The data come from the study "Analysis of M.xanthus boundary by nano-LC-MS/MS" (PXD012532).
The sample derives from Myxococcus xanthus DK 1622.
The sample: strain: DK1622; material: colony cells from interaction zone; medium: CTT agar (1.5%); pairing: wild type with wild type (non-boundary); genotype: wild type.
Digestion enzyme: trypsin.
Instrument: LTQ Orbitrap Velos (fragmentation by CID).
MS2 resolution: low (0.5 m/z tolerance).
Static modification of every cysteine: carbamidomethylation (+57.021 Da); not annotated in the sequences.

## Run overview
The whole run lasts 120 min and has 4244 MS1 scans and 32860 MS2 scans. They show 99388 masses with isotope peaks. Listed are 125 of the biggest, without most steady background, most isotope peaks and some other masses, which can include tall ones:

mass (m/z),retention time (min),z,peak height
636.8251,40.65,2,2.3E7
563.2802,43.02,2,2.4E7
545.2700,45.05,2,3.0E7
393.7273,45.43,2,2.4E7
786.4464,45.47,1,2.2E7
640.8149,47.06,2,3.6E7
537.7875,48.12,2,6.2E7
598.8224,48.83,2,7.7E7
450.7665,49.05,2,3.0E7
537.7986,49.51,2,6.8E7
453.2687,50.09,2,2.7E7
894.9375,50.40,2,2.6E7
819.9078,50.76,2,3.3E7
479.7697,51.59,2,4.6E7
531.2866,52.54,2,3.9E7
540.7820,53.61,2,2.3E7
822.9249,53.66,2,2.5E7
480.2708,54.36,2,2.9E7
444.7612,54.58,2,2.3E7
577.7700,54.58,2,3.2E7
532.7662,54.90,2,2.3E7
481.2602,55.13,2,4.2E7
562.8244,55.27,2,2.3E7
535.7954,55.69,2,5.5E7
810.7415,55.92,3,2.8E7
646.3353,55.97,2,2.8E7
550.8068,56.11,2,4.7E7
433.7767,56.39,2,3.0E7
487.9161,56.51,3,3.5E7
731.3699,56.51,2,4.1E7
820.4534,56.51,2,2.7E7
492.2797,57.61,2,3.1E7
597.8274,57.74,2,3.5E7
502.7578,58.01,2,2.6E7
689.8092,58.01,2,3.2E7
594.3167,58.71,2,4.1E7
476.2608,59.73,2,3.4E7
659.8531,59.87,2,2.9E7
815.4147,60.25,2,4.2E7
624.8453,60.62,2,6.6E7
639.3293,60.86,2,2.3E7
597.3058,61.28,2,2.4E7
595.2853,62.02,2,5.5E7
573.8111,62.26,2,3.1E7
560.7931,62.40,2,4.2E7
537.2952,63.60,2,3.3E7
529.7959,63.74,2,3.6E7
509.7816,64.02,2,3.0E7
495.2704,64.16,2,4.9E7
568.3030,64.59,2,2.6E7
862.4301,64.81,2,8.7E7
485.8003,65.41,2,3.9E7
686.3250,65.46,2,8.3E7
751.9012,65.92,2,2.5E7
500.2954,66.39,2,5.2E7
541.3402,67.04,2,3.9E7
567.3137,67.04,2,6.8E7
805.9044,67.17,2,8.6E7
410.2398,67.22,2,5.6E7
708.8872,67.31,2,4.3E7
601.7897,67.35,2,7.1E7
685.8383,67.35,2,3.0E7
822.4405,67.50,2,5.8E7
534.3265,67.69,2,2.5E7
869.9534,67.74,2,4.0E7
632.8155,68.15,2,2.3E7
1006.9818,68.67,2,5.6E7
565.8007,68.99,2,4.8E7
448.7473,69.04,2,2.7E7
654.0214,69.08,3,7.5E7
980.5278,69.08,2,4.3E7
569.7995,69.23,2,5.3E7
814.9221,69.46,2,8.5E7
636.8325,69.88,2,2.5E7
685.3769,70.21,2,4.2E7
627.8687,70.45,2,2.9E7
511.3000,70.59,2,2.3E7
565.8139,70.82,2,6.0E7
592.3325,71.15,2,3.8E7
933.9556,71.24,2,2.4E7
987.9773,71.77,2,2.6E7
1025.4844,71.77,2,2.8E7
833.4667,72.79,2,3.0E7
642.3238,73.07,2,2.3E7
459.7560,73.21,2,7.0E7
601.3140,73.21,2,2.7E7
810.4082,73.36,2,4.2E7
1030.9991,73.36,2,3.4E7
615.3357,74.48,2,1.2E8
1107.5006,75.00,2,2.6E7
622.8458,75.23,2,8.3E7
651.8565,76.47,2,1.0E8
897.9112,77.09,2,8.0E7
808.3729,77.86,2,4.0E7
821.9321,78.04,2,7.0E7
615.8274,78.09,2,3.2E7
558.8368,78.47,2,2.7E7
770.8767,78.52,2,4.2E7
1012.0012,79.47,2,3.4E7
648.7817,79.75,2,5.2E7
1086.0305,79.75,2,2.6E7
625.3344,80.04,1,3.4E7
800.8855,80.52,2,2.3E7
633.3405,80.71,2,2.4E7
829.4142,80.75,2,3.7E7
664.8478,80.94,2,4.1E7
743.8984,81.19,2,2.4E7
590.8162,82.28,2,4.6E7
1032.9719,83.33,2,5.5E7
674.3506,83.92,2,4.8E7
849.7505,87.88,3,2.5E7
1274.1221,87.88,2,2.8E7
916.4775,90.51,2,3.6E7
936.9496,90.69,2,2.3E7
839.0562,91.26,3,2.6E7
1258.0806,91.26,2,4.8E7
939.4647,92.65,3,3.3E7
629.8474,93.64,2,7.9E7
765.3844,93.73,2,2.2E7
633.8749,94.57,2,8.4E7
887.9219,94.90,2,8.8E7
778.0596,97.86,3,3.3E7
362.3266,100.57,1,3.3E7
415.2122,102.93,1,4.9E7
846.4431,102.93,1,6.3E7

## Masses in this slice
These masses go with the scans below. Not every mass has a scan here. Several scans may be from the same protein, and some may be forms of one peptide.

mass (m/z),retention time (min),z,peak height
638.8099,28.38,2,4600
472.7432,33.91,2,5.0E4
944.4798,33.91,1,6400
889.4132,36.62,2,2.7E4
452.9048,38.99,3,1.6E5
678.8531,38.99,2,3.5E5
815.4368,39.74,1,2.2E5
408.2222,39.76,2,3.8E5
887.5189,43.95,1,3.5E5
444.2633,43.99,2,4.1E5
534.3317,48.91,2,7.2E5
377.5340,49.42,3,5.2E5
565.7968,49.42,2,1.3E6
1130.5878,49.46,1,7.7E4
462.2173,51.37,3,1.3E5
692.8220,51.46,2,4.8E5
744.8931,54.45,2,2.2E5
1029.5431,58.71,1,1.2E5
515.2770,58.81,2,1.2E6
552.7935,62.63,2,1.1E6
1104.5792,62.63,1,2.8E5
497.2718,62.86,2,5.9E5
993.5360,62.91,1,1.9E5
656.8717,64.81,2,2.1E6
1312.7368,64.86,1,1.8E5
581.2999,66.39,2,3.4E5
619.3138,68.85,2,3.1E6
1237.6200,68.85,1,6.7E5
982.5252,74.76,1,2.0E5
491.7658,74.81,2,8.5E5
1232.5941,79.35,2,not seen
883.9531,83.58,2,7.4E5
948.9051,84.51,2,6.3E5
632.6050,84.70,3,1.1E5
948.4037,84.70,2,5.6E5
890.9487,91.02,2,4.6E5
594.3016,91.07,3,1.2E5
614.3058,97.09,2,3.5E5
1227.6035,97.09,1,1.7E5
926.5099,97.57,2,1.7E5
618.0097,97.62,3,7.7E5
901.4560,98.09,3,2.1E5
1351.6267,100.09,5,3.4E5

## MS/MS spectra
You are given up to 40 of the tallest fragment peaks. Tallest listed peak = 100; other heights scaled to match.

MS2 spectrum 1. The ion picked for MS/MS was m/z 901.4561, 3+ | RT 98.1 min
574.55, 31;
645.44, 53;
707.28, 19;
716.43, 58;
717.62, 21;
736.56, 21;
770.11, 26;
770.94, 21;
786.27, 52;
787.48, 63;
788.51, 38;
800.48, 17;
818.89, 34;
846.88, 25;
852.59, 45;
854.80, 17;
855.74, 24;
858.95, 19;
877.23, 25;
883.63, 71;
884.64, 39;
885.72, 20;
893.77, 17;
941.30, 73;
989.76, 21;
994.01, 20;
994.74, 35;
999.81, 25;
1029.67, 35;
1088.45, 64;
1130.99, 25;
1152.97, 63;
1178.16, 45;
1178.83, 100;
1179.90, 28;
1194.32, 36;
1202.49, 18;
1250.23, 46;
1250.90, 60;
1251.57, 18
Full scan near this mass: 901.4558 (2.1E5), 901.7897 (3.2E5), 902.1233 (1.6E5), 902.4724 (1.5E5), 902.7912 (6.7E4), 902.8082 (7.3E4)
Fragment annotation:
mz,ion
574.55,y5
645.44,y6
707.28,b15^2+ or b8-18
716.43,y7
717.62,y7 isotope
787.48,y8
788.51,y8 isotope
852.59,b17^2+
989.76,y19^2+
994.01,b20^2+
999.81,y10
1029.67,b21^2+
1130.99,y22^2+
1250.23,b25^2+
Best candidate: IAVGTPEGESGDADLQYVLAAAEQIGK
Confidence: probable, 90%
From: UDP-glucose 6-dehydrogenase (MXAN_1048, Q1DDG4)

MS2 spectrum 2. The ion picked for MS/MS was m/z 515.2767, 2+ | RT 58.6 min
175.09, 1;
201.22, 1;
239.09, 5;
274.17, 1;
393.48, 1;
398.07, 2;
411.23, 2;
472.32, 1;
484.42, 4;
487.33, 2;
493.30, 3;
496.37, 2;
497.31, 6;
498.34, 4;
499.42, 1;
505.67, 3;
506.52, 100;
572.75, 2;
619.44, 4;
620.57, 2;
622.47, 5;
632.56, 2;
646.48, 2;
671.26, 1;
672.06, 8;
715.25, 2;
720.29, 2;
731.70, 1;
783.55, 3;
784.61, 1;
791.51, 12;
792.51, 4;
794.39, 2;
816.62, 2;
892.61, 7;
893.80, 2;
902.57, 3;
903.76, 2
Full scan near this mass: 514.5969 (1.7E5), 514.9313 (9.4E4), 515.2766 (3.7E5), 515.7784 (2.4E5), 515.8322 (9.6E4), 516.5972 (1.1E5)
Fragment annotation:
mz,ion
239.09,b2
411.23,b4
506.52,precursor-18^2+
619.44,y5
620.57,y5 isotope
791.51,y7
792.51,y7 isotope
892.61,y8
893.80,y8 isotope
Best candidate: HTGDFAILR
Confidence: probable, 95%
From: Dipeptidyl-peptidase (MXAN_2498, Q1D9F6)

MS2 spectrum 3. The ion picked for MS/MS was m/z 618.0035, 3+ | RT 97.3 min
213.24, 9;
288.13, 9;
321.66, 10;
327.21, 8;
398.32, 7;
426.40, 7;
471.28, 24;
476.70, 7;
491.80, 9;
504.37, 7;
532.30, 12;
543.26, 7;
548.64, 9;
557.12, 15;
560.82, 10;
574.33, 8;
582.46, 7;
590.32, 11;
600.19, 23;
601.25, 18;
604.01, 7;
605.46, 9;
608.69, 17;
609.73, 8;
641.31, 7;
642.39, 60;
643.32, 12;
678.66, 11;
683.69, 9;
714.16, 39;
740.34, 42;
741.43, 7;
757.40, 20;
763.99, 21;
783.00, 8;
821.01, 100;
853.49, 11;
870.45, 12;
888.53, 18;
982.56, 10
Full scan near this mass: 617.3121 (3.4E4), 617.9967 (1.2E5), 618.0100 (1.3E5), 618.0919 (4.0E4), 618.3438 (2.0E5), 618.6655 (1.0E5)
Fragment annotation:
mz,ion
288.13,b2 or y2
557.12,y9^2+
641.31,b5
642.39,y5
643.32,y5 isotope
740.34,b6
741.43,b6 isotope
757.40,y6
783.00,b13^2+ or y13^2+
853.49,b7
870.45,y7
982.56,b8
Best candidate: WTPQQVLELDPAWLR
Confidence: probable, 90%
From: Dipeptidyl-peptidase (MXAN_2498, Q1D9F6)

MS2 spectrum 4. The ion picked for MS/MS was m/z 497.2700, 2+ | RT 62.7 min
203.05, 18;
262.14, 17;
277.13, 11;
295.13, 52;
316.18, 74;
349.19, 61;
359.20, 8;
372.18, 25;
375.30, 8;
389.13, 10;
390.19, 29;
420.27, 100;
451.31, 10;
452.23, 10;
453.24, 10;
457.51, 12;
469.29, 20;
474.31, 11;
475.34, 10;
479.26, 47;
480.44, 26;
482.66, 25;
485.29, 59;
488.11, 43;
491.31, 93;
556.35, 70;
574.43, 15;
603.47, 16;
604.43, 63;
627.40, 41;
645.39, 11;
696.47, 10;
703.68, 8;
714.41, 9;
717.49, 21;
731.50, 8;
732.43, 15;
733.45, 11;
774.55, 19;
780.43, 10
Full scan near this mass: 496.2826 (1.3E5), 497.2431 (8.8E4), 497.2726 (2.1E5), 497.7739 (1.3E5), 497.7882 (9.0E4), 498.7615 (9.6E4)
Fragment annotation:
mz,ion
262.14,y2
277.13,b2
349.19,y3
359.20,y7^2+
372.18,b3-18
390.19,b3
420.27,y4
474.31,y5-17
485.29,b4-18
488.11,precursor-18^2+
491.31,y5
556.35,b5-18
574.43,b5
604.43,y6
627.40,b6-18
645.39,b6
714.41,b7-18
717.49,y7
732.43,b7
Best candidate: EFLLAASSR
Confidence: secure, 99%
From: Dipeptidyl-peptidase (MXAN_2498, Q1D9F6)

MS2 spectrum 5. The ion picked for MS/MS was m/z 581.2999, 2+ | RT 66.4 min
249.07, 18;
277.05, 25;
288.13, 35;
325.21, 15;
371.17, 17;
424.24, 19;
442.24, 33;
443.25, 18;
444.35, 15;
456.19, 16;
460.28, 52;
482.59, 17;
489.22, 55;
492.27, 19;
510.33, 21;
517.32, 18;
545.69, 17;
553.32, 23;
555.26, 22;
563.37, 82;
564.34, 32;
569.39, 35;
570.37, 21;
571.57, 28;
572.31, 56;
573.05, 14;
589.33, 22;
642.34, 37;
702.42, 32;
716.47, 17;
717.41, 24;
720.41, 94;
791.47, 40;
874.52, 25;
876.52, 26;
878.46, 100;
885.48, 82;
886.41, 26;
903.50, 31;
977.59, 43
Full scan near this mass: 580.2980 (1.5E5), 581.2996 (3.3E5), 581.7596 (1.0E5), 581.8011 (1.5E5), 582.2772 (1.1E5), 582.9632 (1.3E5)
Fragment annotation:
mz,ion
288.13,y2
371.17,b4
424.24,b5-18
442.24,b5
460.28,y4
489.22,y9^2+
555.26,b6-18
572.31,precursor-18^2+
589.33,y5
702.42,b7
720.41,y6
791.47,y7
874.52,b9
878.46,y8
977.59,y9
Best candidate: ALVSAMEGDLR
Confidence: secure, 99%
From: Acetyltransferase (MXAN_5952, Q1CZT4)

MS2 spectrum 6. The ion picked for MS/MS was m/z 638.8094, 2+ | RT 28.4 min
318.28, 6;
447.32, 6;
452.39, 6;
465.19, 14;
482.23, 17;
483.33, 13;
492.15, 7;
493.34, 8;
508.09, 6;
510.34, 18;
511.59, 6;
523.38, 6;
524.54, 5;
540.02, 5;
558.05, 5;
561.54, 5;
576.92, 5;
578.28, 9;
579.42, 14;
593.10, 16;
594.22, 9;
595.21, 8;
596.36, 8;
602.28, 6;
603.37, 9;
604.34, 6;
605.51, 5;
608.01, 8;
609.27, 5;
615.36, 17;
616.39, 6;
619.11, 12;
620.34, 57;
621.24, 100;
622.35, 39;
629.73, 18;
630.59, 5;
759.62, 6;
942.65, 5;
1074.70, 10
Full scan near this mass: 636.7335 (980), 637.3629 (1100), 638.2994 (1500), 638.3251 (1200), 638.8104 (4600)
Fragment annotation:
mz,ion
318.28,y3
579.42,y13-18^2+
615.36,y6
616.39,y6 isotope
629.73,precursor-18^2+
1074.70,y12
Best candidate: TTGGNSGSPTVNGK
Confidence: uncertain, 55%
From: Dipeptidyl-peptidase (MXAN_2498, Q1D9F6), if the peptide is right

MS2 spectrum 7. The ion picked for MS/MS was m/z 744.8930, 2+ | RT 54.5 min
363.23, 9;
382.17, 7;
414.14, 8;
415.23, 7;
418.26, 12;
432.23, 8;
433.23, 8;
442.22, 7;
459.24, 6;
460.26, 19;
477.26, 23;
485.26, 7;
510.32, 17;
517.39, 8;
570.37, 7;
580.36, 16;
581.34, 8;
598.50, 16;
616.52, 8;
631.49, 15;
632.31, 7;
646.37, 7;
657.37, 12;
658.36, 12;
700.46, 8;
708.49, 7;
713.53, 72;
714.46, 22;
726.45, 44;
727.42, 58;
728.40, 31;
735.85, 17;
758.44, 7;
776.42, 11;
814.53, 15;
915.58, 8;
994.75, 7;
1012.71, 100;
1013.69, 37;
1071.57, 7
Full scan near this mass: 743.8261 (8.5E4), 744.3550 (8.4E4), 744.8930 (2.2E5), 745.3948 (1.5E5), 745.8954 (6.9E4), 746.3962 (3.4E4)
Fragment annotation:
mz,ion
363.23,b4
418.26,y4
459.24,b5-18
460.26,b5-17
477.26,b5
517.39,y5
598.50,y6-18
616.52,y6
657.37,b7-18
658.36,b7-17
713.53,y7
714.46,y7 isotope
735.85,precursor-18^2+
758.44,b8-18
776.42,b8
814.53,y8
915.58,y9
994.75,y10-18
1012.71,y10
1013.69,y10 isotope
1071.57,b11
Best candidate: FASGNPTTPVVGSVR
Confidence: secure, 99%
From: TonB family protein (MXAN_0856, Q1DE06)

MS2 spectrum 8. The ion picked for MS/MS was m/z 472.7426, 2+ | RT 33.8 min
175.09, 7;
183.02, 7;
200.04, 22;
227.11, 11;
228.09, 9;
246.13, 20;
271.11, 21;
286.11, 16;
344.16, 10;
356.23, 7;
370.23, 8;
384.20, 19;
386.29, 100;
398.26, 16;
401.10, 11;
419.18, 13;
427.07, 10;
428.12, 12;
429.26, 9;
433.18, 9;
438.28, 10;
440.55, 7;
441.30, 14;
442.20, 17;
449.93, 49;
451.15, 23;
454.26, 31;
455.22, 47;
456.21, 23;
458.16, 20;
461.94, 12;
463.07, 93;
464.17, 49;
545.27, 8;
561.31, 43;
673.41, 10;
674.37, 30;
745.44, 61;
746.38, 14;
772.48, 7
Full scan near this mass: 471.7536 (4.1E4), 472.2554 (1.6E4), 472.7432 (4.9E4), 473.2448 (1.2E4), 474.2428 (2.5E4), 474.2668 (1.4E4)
Fragment annotation:
mz,ion
175.09,y1
183.02,b2-17
200.04,b2
271.11,b3
356.23,a4
384.20,b4
433.18,y3
441.30,b5
561.31,y5
674.37,y6
745.44,y7
746.38,y7 isotope
Best candidate: AQALGAEER
Confidence: secure, 99%
From: Dipeptidyl-peptidase (MXAN_2498, Q1D9F6)

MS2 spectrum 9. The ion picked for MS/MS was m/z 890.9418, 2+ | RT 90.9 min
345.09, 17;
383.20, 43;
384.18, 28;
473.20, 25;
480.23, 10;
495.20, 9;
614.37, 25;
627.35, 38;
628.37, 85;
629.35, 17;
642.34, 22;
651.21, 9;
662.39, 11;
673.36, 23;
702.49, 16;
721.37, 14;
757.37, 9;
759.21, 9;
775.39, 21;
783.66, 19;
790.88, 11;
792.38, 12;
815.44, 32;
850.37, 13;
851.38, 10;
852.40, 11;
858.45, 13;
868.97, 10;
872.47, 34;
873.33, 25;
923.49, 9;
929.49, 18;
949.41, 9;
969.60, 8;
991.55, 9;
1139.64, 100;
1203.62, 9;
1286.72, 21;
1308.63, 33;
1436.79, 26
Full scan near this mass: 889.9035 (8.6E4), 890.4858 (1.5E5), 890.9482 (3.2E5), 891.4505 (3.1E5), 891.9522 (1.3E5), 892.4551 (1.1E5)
Fragment annotation:
mz,ion
345.09,y3
473.20,y4
495.20,b4
614.37,a5
629.35,y6
642.34,b5
721.37,b6-18
757.37,y7
790.88,y14^2+
815.44,b15-18^2+
852.40,b7
858.45,y8
923.49,b8
929.49,y9
1139.64,y11
1286.72,y12
1308.63,b12
1436.79,b13
Best candidate: AEFFFPLATQGVKPND
Confidence: secure, 99%
From: Dipeptidyl-peptidase (MXAN_2498, Q1D9F6)

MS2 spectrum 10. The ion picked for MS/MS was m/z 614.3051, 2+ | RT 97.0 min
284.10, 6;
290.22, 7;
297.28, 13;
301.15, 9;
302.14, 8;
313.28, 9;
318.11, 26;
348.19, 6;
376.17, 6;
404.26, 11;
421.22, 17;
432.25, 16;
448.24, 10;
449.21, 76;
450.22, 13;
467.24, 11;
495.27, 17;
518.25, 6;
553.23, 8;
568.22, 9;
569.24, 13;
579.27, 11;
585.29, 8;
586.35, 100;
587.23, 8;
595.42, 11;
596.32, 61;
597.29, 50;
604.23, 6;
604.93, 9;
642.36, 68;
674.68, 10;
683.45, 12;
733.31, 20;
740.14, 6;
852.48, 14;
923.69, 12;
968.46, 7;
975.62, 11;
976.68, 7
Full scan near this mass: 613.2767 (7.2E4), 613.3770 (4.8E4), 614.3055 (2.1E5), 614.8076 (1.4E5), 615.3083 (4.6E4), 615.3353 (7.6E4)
Against scan 9, the neutral mass is about 553.27 Da lighter. Recurring here: that scan's b4, b5 and b7. Moved by the same mass: scan 9's y9 to 376.17 (y4 here), y11 to 586.35 (y6 here), y12 to 733.31 (y7 here).
Fragment annotation:
mz,ion
348.19,b3
376.17,y4
467.24,a4
495.27,b4
586.35,y6
587.23,y6 isotope
642.36,b5
733.31,y7
852.48,b7
Best candidate: AEFFFPLATQG
Confidence: secure, 99%
From: Dipeptidyl-peptidase (MXAN_2498, Q1D9F6)

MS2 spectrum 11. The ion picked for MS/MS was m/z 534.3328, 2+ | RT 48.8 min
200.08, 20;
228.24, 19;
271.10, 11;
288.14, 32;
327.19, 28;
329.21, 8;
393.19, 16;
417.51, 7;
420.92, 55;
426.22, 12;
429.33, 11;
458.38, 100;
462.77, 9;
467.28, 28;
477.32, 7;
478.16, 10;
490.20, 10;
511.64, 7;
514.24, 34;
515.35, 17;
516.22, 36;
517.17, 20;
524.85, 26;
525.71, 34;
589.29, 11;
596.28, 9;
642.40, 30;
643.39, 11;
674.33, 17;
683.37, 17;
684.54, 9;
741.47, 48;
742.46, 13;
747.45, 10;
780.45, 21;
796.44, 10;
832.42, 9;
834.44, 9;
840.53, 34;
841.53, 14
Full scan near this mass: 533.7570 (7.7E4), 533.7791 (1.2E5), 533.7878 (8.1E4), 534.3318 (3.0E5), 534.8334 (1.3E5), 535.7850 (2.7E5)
Fragment annotation:
mz,ion
200.08,a2
228.24,b2
288.14,y2
327.19,b3
420.92,y7^2+
426.22,b4
477.32,y8^2+
514.24,y4
525.71,precursor-18^2+
642.40,y5
643.39,y5 isotope
741.47,y6
742.46,y6 isotope
780.45,b7
840.53,y7
841.53,y7 isotope
Best candidate: NIVVKPELR
Confidence: secure, 99%
From: Acetyltransferase, GNAT family (MXAN_6704, Q1CXQ2)

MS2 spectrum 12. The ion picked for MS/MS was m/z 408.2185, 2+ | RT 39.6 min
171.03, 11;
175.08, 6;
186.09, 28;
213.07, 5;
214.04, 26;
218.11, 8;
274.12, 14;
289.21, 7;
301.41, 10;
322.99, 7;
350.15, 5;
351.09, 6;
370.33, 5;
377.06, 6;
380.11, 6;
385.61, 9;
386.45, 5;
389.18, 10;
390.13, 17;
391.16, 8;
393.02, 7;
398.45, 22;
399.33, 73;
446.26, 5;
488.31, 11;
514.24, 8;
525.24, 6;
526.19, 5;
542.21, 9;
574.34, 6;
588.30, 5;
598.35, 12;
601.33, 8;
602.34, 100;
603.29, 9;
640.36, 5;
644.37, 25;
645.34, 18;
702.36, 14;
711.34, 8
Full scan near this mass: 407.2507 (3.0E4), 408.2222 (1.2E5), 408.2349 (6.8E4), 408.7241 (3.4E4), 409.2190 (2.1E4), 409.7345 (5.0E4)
Fragment annotation:
mz,ion
175.08,y1
186.09,a2
214.04,b2
274.12,y2
351.09,y6^2+
389.18,y3
399.33,precursor-18^2+
488.31,y4
514.24,a5
525.24,b5-17
542.21,b5
602.34,y5
603.29,y5 isotope
Best candidate: NVNVDVR
Confidence: probable, 90%
From: Dipeptidyl-peptidase (MXAN_2498, Q1D9F6)

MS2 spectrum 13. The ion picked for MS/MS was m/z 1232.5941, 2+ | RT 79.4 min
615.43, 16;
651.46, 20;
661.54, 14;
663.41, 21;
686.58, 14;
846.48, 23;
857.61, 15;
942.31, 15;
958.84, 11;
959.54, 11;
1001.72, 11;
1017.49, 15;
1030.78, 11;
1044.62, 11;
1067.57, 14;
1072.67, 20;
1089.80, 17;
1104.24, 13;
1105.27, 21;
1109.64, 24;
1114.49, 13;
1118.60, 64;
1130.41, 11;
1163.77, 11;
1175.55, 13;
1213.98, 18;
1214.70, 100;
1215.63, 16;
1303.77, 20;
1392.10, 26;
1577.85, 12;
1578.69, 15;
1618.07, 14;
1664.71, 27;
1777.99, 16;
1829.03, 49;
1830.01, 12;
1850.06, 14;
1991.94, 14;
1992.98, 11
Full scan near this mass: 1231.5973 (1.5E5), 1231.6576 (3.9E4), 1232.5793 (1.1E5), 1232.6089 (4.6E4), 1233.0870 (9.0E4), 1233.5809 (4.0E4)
Fragment annotation:
mz,ion
615.43,y6
686.58,b6
846.48,y9
1001.72,b9
1017.49,y11
1044.62,a10
1072.67,b10
1175.55,y13
1577.85,y17
1618.07,b16
1664.71,y18
1777.99,y19
Best candidate: DIPVNFLSDADTTGGNSGSPTVNGK as its M+1 isotope
Confidence: probable, 85%
From: Dipeptidyl-peptidase (MXAN_2498, Q1D9F6)

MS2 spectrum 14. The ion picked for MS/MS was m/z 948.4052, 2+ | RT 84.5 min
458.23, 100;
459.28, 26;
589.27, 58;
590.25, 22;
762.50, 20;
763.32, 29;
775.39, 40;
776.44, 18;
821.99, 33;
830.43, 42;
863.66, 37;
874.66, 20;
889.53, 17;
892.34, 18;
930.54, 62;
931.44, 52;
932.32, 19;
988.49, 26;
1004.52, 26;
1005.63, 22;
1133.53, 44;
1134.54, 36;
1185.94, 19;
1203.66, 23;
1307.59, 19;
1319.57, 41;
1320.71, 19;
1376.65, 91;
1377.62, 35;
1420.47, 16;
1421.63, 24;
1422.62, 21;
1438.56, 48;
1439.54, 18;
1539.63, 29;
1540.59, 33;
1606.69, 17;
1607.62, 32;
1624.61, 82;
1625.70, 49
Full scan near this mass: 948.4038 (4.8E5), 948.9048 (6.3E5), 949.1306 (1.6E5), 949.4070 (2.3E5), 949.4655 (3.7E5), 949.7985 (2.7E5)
Fragment annotation:
mz,ion
458.23,y3
459.28,y3 isotope
589.27,y4
590.25,y4 isotope
763.32,b8
775.39,y5
776.44,y5 isotope
863.66,y14^2+
889.53,y6
892.34,b9
1004.52,y7
1133.53,y8
1134.54,y8 isotope
1307.59,b12
1319.57,y10
1320.71,y10 isotope
1376.65,y11
1377.62,y11 isotope
1420.47,b13-18
1421.63,b13-17
1422.62,b13-17 isotope
1438.56,b13
1439.54,b13 isotope
1539.63,y12
1540.59,y12 isotope
1606.69,b14-18
1607.62,b14-17
1624.61,b14
1625.70,b14 isotope
Best candidate: AVGEYGGEEDNWMWPR
Confidence: secure, 99%
From: Dipeptidyl-peptidase (MXAN_2498, Q1D9F6)

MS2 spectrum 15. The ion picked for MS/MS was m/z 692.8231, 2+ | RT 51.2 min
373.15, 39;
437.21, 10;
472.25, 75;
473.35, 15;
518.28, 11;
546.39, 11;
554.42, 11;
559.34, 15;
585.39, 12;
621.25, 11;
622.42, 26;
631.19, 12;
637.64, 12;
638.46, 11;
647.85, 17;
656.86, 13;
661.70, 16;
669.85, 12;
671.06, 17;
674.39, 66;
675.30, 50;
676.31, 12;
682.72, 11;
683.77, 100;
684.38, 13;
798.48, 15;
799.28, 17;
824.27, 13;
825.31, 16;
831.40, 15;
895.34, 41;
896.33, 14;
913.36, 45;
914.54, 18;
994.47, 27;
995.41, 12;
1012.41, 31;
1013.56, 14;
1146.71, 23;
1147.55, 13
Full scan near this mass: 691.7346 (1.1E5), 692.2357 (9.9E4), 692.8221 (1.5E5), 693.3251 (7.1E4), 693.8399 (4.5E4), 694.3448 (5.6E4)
Fragment annotation:
mz,ion
373.15,y3
472.25,y4
473.35,y4 isotope
683.77,precursor-18^2+
831.40,y7
895.34,b8-18
896.33,b8-18 isotope
913.36,b8
914.54,b8 isotope
994.47,b9-18
995.41,b9-18 isotope
1012.41,b9
1013.56,b9 isotope
Best candidate: HTGEEPFDVPEK
Confidence: probable, 90%
From: Dipeptidyl-peptidase (MXAN_2498, Q1D9F6)

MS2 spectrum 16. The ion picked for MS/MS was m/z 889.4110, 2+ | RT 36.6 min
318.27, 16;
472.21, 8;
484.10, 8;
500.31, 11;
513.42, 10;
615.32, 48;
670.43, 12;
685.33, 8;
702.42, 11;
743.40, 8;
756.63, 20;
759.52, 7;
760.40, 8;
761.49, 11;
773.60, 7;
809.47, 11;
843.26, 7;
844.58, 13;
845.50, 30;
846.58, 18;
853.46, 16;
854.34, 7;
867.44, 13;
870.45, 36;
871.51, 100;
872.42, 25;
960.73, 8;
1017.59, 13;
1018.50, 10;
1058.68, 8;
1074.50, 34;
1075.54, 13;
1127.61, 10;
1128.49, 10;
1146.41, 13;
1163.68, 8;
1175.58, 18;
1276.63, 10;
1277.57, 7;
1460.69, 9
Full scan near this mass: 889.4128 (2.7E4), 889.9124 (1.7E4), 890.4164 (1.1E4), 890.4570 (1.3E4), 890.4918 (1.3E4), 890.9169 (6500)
Fragment annotation:
mz,ion
318.27,y3
484.10,b5-18
500.31,y5-18 or y11-18^2+
615.32,y6
685.33,y7-17
702.42,y7
743.40,b8-18
759.52,y8
761.49,b8
960.73,y10
1017.59,y11
1018.50,y11 isotope
1058.68,b12-18
1074.50,y12
1075.54,y12 isotope
1146.41,b13-17
1163.68,b13
1175.58,y13
1276.63,y14
1277.57,y14 isotope
1460.69,b16
Best candidate: LSDADTTGGNSGSPTVNGK
Confidence: secure, 99%
From: Dipeptidyl-peptidase (MXAN_2498, Q1D9F6)

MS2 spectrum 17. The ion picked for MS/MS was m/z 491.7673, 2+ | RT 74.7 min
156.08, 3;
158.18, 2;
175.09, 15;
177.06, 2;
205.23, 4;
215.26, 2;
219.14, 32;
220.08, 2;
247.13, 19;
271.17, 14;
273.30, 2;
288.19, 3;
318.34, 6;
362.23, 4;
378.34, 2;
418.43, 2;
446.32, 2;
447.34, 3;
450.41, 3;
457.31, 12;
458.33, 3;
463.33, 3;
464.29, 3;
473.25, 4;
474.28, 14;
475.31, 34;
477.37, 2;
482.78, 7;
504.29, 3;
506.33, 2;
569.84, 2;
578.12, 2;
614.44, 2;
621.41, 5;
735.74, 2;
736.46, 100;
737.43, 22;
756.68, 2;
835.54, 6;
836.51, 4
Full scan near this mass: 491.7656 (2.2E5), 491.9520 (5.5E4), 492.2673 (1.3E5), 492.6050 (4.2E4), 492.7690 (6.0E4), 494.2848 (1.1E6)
Fragment annotation:
mz,ion
219.14,a2
247.13,b2
362.23,b3
418.43,y7^2+
482.78,precursor-18^2+
506.33,y4
621.41,y5
736.46,y6
737.43,b6
835.54,y7
836.51,b7
Best candidate: FVDDFLVK
Confidence: secure, 99%
From: Small ribosomal subunit protein uS19 (rpsS, Q1D771)

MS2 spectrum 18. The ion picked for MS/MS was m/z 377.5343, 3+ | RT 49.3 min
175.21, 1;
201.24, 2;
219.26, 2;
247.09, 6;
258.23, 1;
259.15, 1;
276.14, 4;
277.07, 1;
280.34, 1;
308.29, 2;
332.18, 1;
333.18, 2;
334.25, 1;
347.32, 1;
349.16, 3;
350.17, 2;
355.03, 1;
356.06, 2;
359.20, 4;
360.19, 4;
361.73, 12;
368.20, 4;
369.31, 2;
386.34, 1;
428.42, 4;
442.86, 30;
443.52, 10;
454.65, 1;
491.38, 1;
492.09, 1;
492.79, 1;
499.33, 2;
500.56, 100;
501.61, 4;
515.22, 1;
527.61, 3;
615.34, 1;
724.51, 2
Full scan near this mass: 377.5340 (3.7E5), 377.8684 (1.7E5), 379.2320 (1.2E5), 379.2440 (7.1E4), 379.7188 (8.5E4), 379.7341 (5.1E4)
Fragment annotation:
mz,ion
219.26,a2
247.09,b2
276.14,y2
360.19,b3
428.42,b7^2+
442.86,y7^2+
500.56,y8^2+
Best candidate: MDIRPIEEK
Confidence: secure, 99%
From: Acetyltransferase (MXAN_5952, Q1CZT4)

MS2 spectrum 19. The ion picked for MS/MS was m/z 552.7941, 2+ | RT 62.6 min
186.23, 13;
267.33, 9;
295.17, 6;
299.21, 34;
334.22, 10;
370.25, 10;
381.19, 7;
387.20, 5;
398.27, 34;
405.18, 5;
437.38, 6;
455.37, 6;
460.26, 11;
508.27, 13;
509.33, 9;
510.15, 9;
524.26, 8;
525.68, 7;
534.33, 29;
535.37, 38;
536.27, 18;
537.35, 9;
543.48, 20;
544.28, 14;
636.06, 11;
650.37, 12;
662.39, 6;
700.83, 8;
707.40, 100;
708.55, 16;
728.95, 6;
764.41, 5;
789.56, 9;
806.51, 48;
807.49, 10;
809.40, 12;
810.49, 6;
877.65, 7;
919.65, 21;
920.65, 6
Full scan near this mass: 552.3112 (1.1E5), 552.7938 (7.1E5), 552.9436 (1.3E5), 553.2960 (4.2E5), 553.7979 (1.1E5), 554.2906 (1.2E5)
Fragment annotation:
mz,ion
186.23,b2
299.21,b3
370.25,a4
381.19,b4-17
398.27,b4
455.37,b5
460.26,y8^2+
524.26,y9^2+
534.33,y4-17
650.37,y5
707.40,y6
708.55,y6 isotope
806.51,y7
807.49,y7 isotope
919.65,y8
920.65,y8 isotope
Best candidate: GQLVGVNFDR
Confidence: secure, 99%
From: Dipeptidyl-peptidase (MXAN_2498, Q1D9F6)

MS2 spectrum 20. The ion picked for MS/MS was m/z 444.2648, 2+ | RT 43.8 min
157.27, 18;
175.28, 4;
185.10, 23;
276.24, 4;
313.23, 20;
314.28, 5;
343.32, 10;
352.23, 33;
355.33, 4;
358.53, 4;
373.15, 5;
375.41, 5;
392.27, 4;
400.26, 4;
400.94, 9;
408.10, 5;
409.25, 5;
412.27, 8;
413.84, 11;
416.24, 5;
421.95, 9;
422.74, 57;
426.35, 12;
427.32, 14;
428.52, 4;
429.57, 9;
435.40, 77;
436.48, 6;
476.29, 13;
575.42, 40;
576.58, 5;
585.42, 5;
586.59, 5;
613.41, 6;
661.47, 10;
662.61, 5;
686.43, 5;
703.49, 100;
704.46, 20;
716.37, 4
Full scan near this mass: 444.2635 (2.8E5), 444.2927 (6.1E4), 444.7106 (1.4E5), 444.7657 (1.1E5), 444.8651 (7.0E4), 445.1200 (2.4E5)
Fragment annotation:
mz,ion
157.27,a2
185.10,b2
276.24,y2
313.23,b3
343.32,y6-18^2+
352.23,y6^2+
412.27,b4
435.40,precursor-18^2+
476.29,y4
575.42,y5
576.58,y5 isotope
686.43,y6-17
703.49,y6
704.46,y6 isotope
Best candidate: AIQVTVEK
Confidence: secure, 99%
From: Heat shock protein, HSP20 family (MXAN_1092, Q1DDC1)

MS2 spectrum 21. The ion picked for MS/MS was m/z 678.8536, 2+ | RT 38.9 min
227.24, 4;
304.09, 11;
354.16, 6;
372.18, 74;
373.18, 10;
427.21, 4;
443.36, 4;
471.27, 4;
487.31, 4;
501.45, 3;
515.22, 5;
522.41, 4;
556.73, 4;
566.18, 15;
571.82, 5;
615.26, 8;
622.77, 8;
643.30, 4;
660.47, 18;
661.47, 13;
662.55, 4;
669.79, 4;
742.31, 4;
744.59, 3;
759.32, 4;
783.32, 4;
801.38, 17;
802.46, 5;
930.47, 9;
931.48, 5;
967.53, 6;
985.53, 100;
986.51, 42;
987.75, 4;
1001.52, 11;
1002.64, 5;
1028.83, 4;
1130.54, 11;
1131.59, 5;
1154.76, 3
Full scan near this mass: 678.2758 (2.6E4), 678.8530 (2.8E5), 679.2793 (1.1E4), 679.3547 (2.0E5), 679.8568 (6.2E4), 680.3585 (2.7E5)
Fragment annotation:
mz,ion
227.24,b2
354.16,y4-18
372.18,y4
373.18,y4 isotope
427.21,b4
487.31,y5
501.45,y10^2+
566.18,y11^2+
615.26,y6
669.79,precursor-18^2+
742.31,b7
783.32,y8-18
801.38,y8
802.46,y8 isotope
930.47,y9
931.48,y9 isotope
967.53,b9-18
985.53,b9
986.51,b9 isotope
1001.52,y10
1002.64,y10 isotope
1130.54,y11
1131.59,y11 isotope
Best candidate: ILEAEGEKDPAGK
Confidence: secure, 99%
From: Dipeptidyl-peptidase (MXAN_2498, Q1D9F6)

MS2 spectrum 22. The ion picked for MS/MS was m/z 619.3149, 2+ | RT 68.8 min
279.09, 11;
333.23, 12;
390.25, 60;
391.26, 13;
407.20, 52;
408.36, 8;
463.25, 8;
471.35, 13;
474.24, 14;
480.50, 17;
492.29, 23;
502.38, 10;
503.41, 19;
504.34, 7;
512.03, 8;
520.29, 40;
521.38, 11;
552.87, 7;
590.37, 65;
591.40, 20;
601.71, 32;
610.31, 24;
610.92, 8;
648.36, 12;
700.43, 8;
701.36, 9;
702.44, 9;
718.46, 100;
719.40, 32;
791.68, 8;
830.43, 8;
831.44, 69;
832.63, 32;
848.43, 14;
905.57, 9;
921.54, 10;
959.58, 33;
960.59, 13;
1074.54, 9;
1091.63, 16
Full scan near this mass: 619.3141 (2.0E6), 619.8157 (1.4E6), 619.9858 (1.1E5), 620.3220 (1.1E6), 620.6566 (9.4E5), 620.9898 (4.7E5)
Fragment annotation:
mz,ion
279.09,b2
333.23,y2
390.25,y3
391.26,y3 isotope
407.20,b3
408.36,b3 isotope
471.35,y8-18^2+
480.50,y8^2+
492.29,a4
502.38,b4-18
503.41,y4
504.34,y4 isotope
520.29,b4
521.38,b4 isotope
590.37,y5
591.40,y5 isotope
610.31,precursor-18^2+
648.36,b5
700.43,y6-18
701.36,y6-17
718.46,y6
719.40,y6 isotope
830.43,b7-18
831.44,y7
832.63,y7 isotope
848.43,b7
905.57,b8
959.58,y8
960.59,y8 isotope
1074.54,y9 or b9-17
1091.63,b9
Best candidate: YDQIQSLGWK
Confidence: secure, 99%
From: NADH-quinone oxidoreductase subunit H (nuoH, Q1D8S9)

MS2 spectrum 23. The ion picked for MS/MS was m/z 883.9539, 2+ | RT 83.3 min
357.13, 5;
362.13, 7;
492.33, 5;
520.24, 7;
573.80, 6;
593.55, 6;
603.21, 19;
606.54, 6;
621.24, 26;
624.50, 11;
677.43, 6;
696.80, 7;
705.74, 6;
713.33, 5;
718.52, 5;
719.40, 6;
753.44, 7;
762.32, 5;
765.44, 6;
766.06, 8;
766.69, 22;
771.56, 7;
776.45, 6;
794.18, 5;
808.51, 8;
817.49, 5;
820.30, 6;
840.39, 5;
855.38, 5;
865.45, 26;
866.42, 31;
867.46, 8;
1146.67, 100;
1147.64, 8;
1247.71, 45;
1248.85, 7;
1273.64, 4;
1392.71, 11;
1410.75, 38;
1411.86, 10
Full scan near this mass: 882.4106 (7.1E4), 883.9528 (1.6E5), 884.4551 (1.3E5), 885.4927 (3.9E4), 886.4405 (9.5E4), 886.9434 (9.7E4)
Fragment annotation:
mz,ion
357.13,b4
492.33,a5
520.24,b5
573.80,y11^2+
603.21,b6-18
606.54,y6
621.24,b6
624.50,y12^2+
718.52,b7
719.40,y7
753.44,y14-18^2+
817.49,y16-18^2+
1146.67,y11
1147.64,y11 isotope
1247.71,y12
1248.85,y12 isotope
1392.71,y13-18
1410.75,y13
1411.86,y13 isotope
Best candidate: DGAIYTPQTTLSGMLAK
Confidence: secure, 99%
From: Dipeptidyl-peptidase (MXAN_2498, Q1D9F6)

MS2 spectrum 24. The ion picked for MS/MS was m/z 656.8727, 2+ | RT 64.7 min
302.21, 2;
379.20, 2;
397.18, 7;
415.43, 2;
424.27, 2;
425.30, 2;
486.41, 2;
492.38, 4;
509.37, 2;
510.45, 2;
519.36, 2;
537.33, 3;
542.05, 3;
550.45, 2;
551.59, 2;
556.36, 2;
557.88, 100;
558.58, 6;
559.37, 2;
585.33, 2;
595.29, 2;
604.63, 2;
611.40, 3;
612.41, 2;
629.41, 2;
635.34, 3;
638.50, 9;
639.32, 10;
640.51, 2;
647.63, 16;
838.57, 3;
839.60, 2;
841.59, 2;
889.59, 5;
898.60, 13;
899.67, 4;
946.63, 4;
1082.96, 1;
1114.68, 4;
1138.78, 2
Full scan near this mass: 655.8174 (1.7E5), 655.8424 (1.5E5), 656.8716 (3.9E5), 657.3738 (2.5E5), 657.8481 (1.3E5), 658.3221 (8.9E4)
Fragment annotation:
mz,ion
379.20,y3
557.88,y11^2+
647.63,precursor-18^2+
889.59,y8
946.63,y9
1114.68,y11
1138.78,b12
Best candidate: VVPAGPSVQVFGR
Confidence: secure, 99%
From: NADH-quinone oxidoreductase subunit H (nuoH, Q1D8S9)

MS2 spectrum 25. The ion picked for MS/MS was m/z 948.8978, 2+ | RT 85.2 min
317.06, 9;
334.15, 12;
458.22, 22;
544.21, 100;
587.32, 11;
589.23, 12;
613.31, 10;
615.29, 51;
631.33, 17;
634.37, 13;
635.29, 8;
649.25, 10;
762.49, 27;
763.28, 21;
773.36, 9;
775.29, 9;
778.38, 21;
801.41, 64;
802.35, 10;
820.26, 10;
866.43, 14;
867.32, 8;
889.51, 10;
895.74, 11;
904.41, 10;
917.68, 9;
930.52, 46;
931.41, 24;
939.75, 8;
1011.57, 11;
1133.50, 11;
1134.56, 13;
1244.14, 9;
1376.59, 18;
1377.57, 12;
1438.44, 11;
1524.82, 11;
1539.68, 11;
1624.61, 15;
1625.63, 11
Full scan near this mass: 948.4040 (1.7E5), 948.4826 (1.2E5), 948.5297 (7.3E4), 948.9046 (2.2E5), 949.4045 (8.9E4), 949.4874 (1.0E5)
Fragment annotation:
mz,ion
458.22,y3
589.23,y4
634.37,b7
775.29,y5
889.51,y6
1133.50,y8
1376.59,y11
1377.57,y11 isotope
1438.44,b13
1539.68,y12
1624.61,b14
1625.63,b14 isotope
Best candidate: AVGEYGGEEDNWMWPR as its M+1 isotope
Confidence: probable, 85%
From: Dipeptidyl-peptidase (MXAN_2498, Q1D9F6)

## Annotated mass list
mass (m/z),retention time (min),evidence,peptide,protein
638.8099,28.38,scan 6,TTGGNSGSPTVNGK (uncertain),"Dipeptidyl-peptidase (Q1D9F6), if the peptide is right"
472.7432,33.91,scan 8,AQALGAEER,Dipeptidyl-peptidase (Q1D9F6)
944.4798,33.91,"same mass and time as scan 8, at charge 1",AQALGAEER,Dipeptidyl-peptidase (Q1D9F6)
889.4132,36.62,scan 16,LSDADTTGGNSGSPTVNGK,Dipeptidyl-peptidase (Q1D9F6)
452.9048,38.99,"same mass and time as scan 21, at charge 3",ILEAEGEKDPAGK,Dipeptidyl-peptidase (Q1D9F6)
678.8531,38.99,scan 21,ILEAEGEKDPAGK,Dipeptidyl-peptidase (Q1D9F6)
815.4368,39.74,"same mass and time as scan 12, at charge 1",NVNVDVR,Dipeptidyl-peptidase (Q1D9F6)
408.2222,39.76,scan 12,NVNVDVR,Dipeptidyl-peptidase (Q1D9F6)
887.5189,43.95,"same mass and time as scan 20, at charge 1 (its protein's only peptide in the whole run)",AIQVTVEK,"Heat shock protein, HSP20 family (Q1DDC1) (rests on one peptide)"
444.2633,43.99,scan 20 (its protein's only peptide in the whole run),AIQVTVEK,"Heat shock protein, HSP20 family (Q1DDC1) (rests on one peptide)"
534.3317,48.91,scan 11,NIVVKPELR,"Acetyltransferase, GNAT family (Q1CXQ2)"
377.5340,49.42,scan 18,MDIRPIEEK,Acetyltransferase (Q1CZT4)
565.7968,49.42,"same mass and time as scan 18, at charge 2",MDIRPIEEK,Acetyltransferase (Q1CZT4)
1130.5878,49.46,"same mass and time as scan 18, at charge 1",MDIRPIEEK,Acetyltransferase (Q1CZT4)
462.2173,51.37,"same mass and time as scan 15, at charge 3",HTGEEPFDVPEK,Dipeptidyl-peptidase (Q1D9F6)
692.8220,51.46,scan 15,HTGEEPFDVPEK,Dipeptidyl-peptidase (Q1D9F6)
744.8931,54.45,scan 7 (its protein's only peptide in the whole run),FASGNPTTPVVGSVR,TonB family protein (Q1DE06) (rests on one peptide)
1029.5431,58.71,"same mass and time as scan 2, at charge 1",HTGDFAILR,Dipeptidyl-peptidase (Q1D9F6)
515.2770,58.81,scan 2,HTGDFAILR,Dipeptidyl-peptidase (Q1D9F6)
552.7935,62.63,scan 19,GQLVGVNFDR,Dipeptidyl-peptidase (Q1D9F6)
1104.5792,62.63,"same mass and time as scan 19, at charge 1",GQLVGVNFDR,Dipeptidyl-peptidase (Q1D9F6)
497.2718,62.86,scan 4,EFLLAASSR,Dipeptidyl-peptidase (Q1D9F6)
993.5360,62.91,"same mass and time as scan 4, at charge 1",EFLLAASSR,Dipeptidyl-peptidase (Q1D9F6)
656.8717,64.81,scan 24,VVPAGPSVQVFGR,nuoH
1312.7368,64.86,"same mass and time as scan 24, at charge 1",VVPAGPSVQVFGR,nuoH
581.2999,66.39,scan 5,ALVSAMEGDLR,Acetyltransferase (Q1CZT4)
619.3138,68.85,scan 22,YDQIQSLGWK,nuoH
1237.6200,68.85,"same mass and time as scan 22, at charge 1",YDQIQSLGWK,nuoH
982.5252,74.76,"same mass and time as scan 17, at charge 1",FVDDFLVK,rpsS
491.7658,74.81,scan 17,FVDDFLVK,rpsS
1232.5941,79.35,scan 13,DIPVNFLSDADTTGGNSGSPTVNGK as its M+1 isotope,Dipeptidyl-peptidase (Q1D9F6)
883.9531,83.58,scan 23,DGAIYTPQTTLSGMLAK,Dipeptidyl-peptidase (Q1D9F6)
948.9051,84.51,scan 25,AVGEYGGEEDNWMWPR as its M+1 isotope,Dipeptidyl-peptidase (Q1D9F6)
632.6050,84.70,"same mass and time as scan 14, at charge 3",AVGEYGGEEDNWMWPR,Dipeptidyl-peptidase (Q1D9F6)
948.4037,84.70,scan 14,AVGEYGGEEDNWMWPR,Dipeptidyl-peptidase (Q1D9F6)
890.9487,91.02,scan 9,AEFFFPLATQGVKPND,Dipeptidyl-peptidase (Q1D9F6)
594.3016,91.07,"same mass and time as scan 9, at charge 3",AEFFFPLATQGVKPND,Dipeptidyl-peptidase (Q1D9F6)
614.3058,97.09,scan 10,AEFFFPLATQG,Dipeptidyl-peptidase (Q1D9F6)
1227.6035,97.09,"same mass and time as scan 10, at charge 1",AEFFFPLATQG,Dipeptidyl-peptidase (Q1D9F6)
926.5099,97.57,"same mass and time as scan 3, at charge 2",WTPQQVLELDPAWLR,Dipeptidyl-peptidase (Q1D9F6)
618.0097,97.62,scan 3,WTPQQVLELDPAWLR,Dipeptidyl-peptidase (Q1D9F6)
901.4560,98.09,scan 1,IAVGTPEGESGDADLQYVLAAAEQIGK,UDP-glucose 6-dehydrogenase (Q1DDG4)
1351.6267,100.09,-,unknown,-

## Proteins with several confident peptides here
- Scans 2, 3, 4, 8, 9, 10, 12, 13, 14, 15, 16, 19, 21, 23 and 25: 14 peptides of Dipeptidyl-peptidase (MXAN_2498, Q1D9F6). These scans cover residues 22-36, 199-223, 244-259, 300-312, 387-395, 459-467, 587-615, 635-669 and 687-693 of its 725 residues. Scan 6 may belong here too.
- Scans 5 and 18: 2 peptides of Acetyltransferase (MXAN_5952, Q1CZT4). These scans cover residues 1-9 and 93-103 of its 155 residues.
- Scans 22 and 24: 2 peptides of NADH-quinone oxidoreductase subunit H (nuoH, Q1D8S9). These scans cover residues 139-151 and 384-393 of its 482 residues.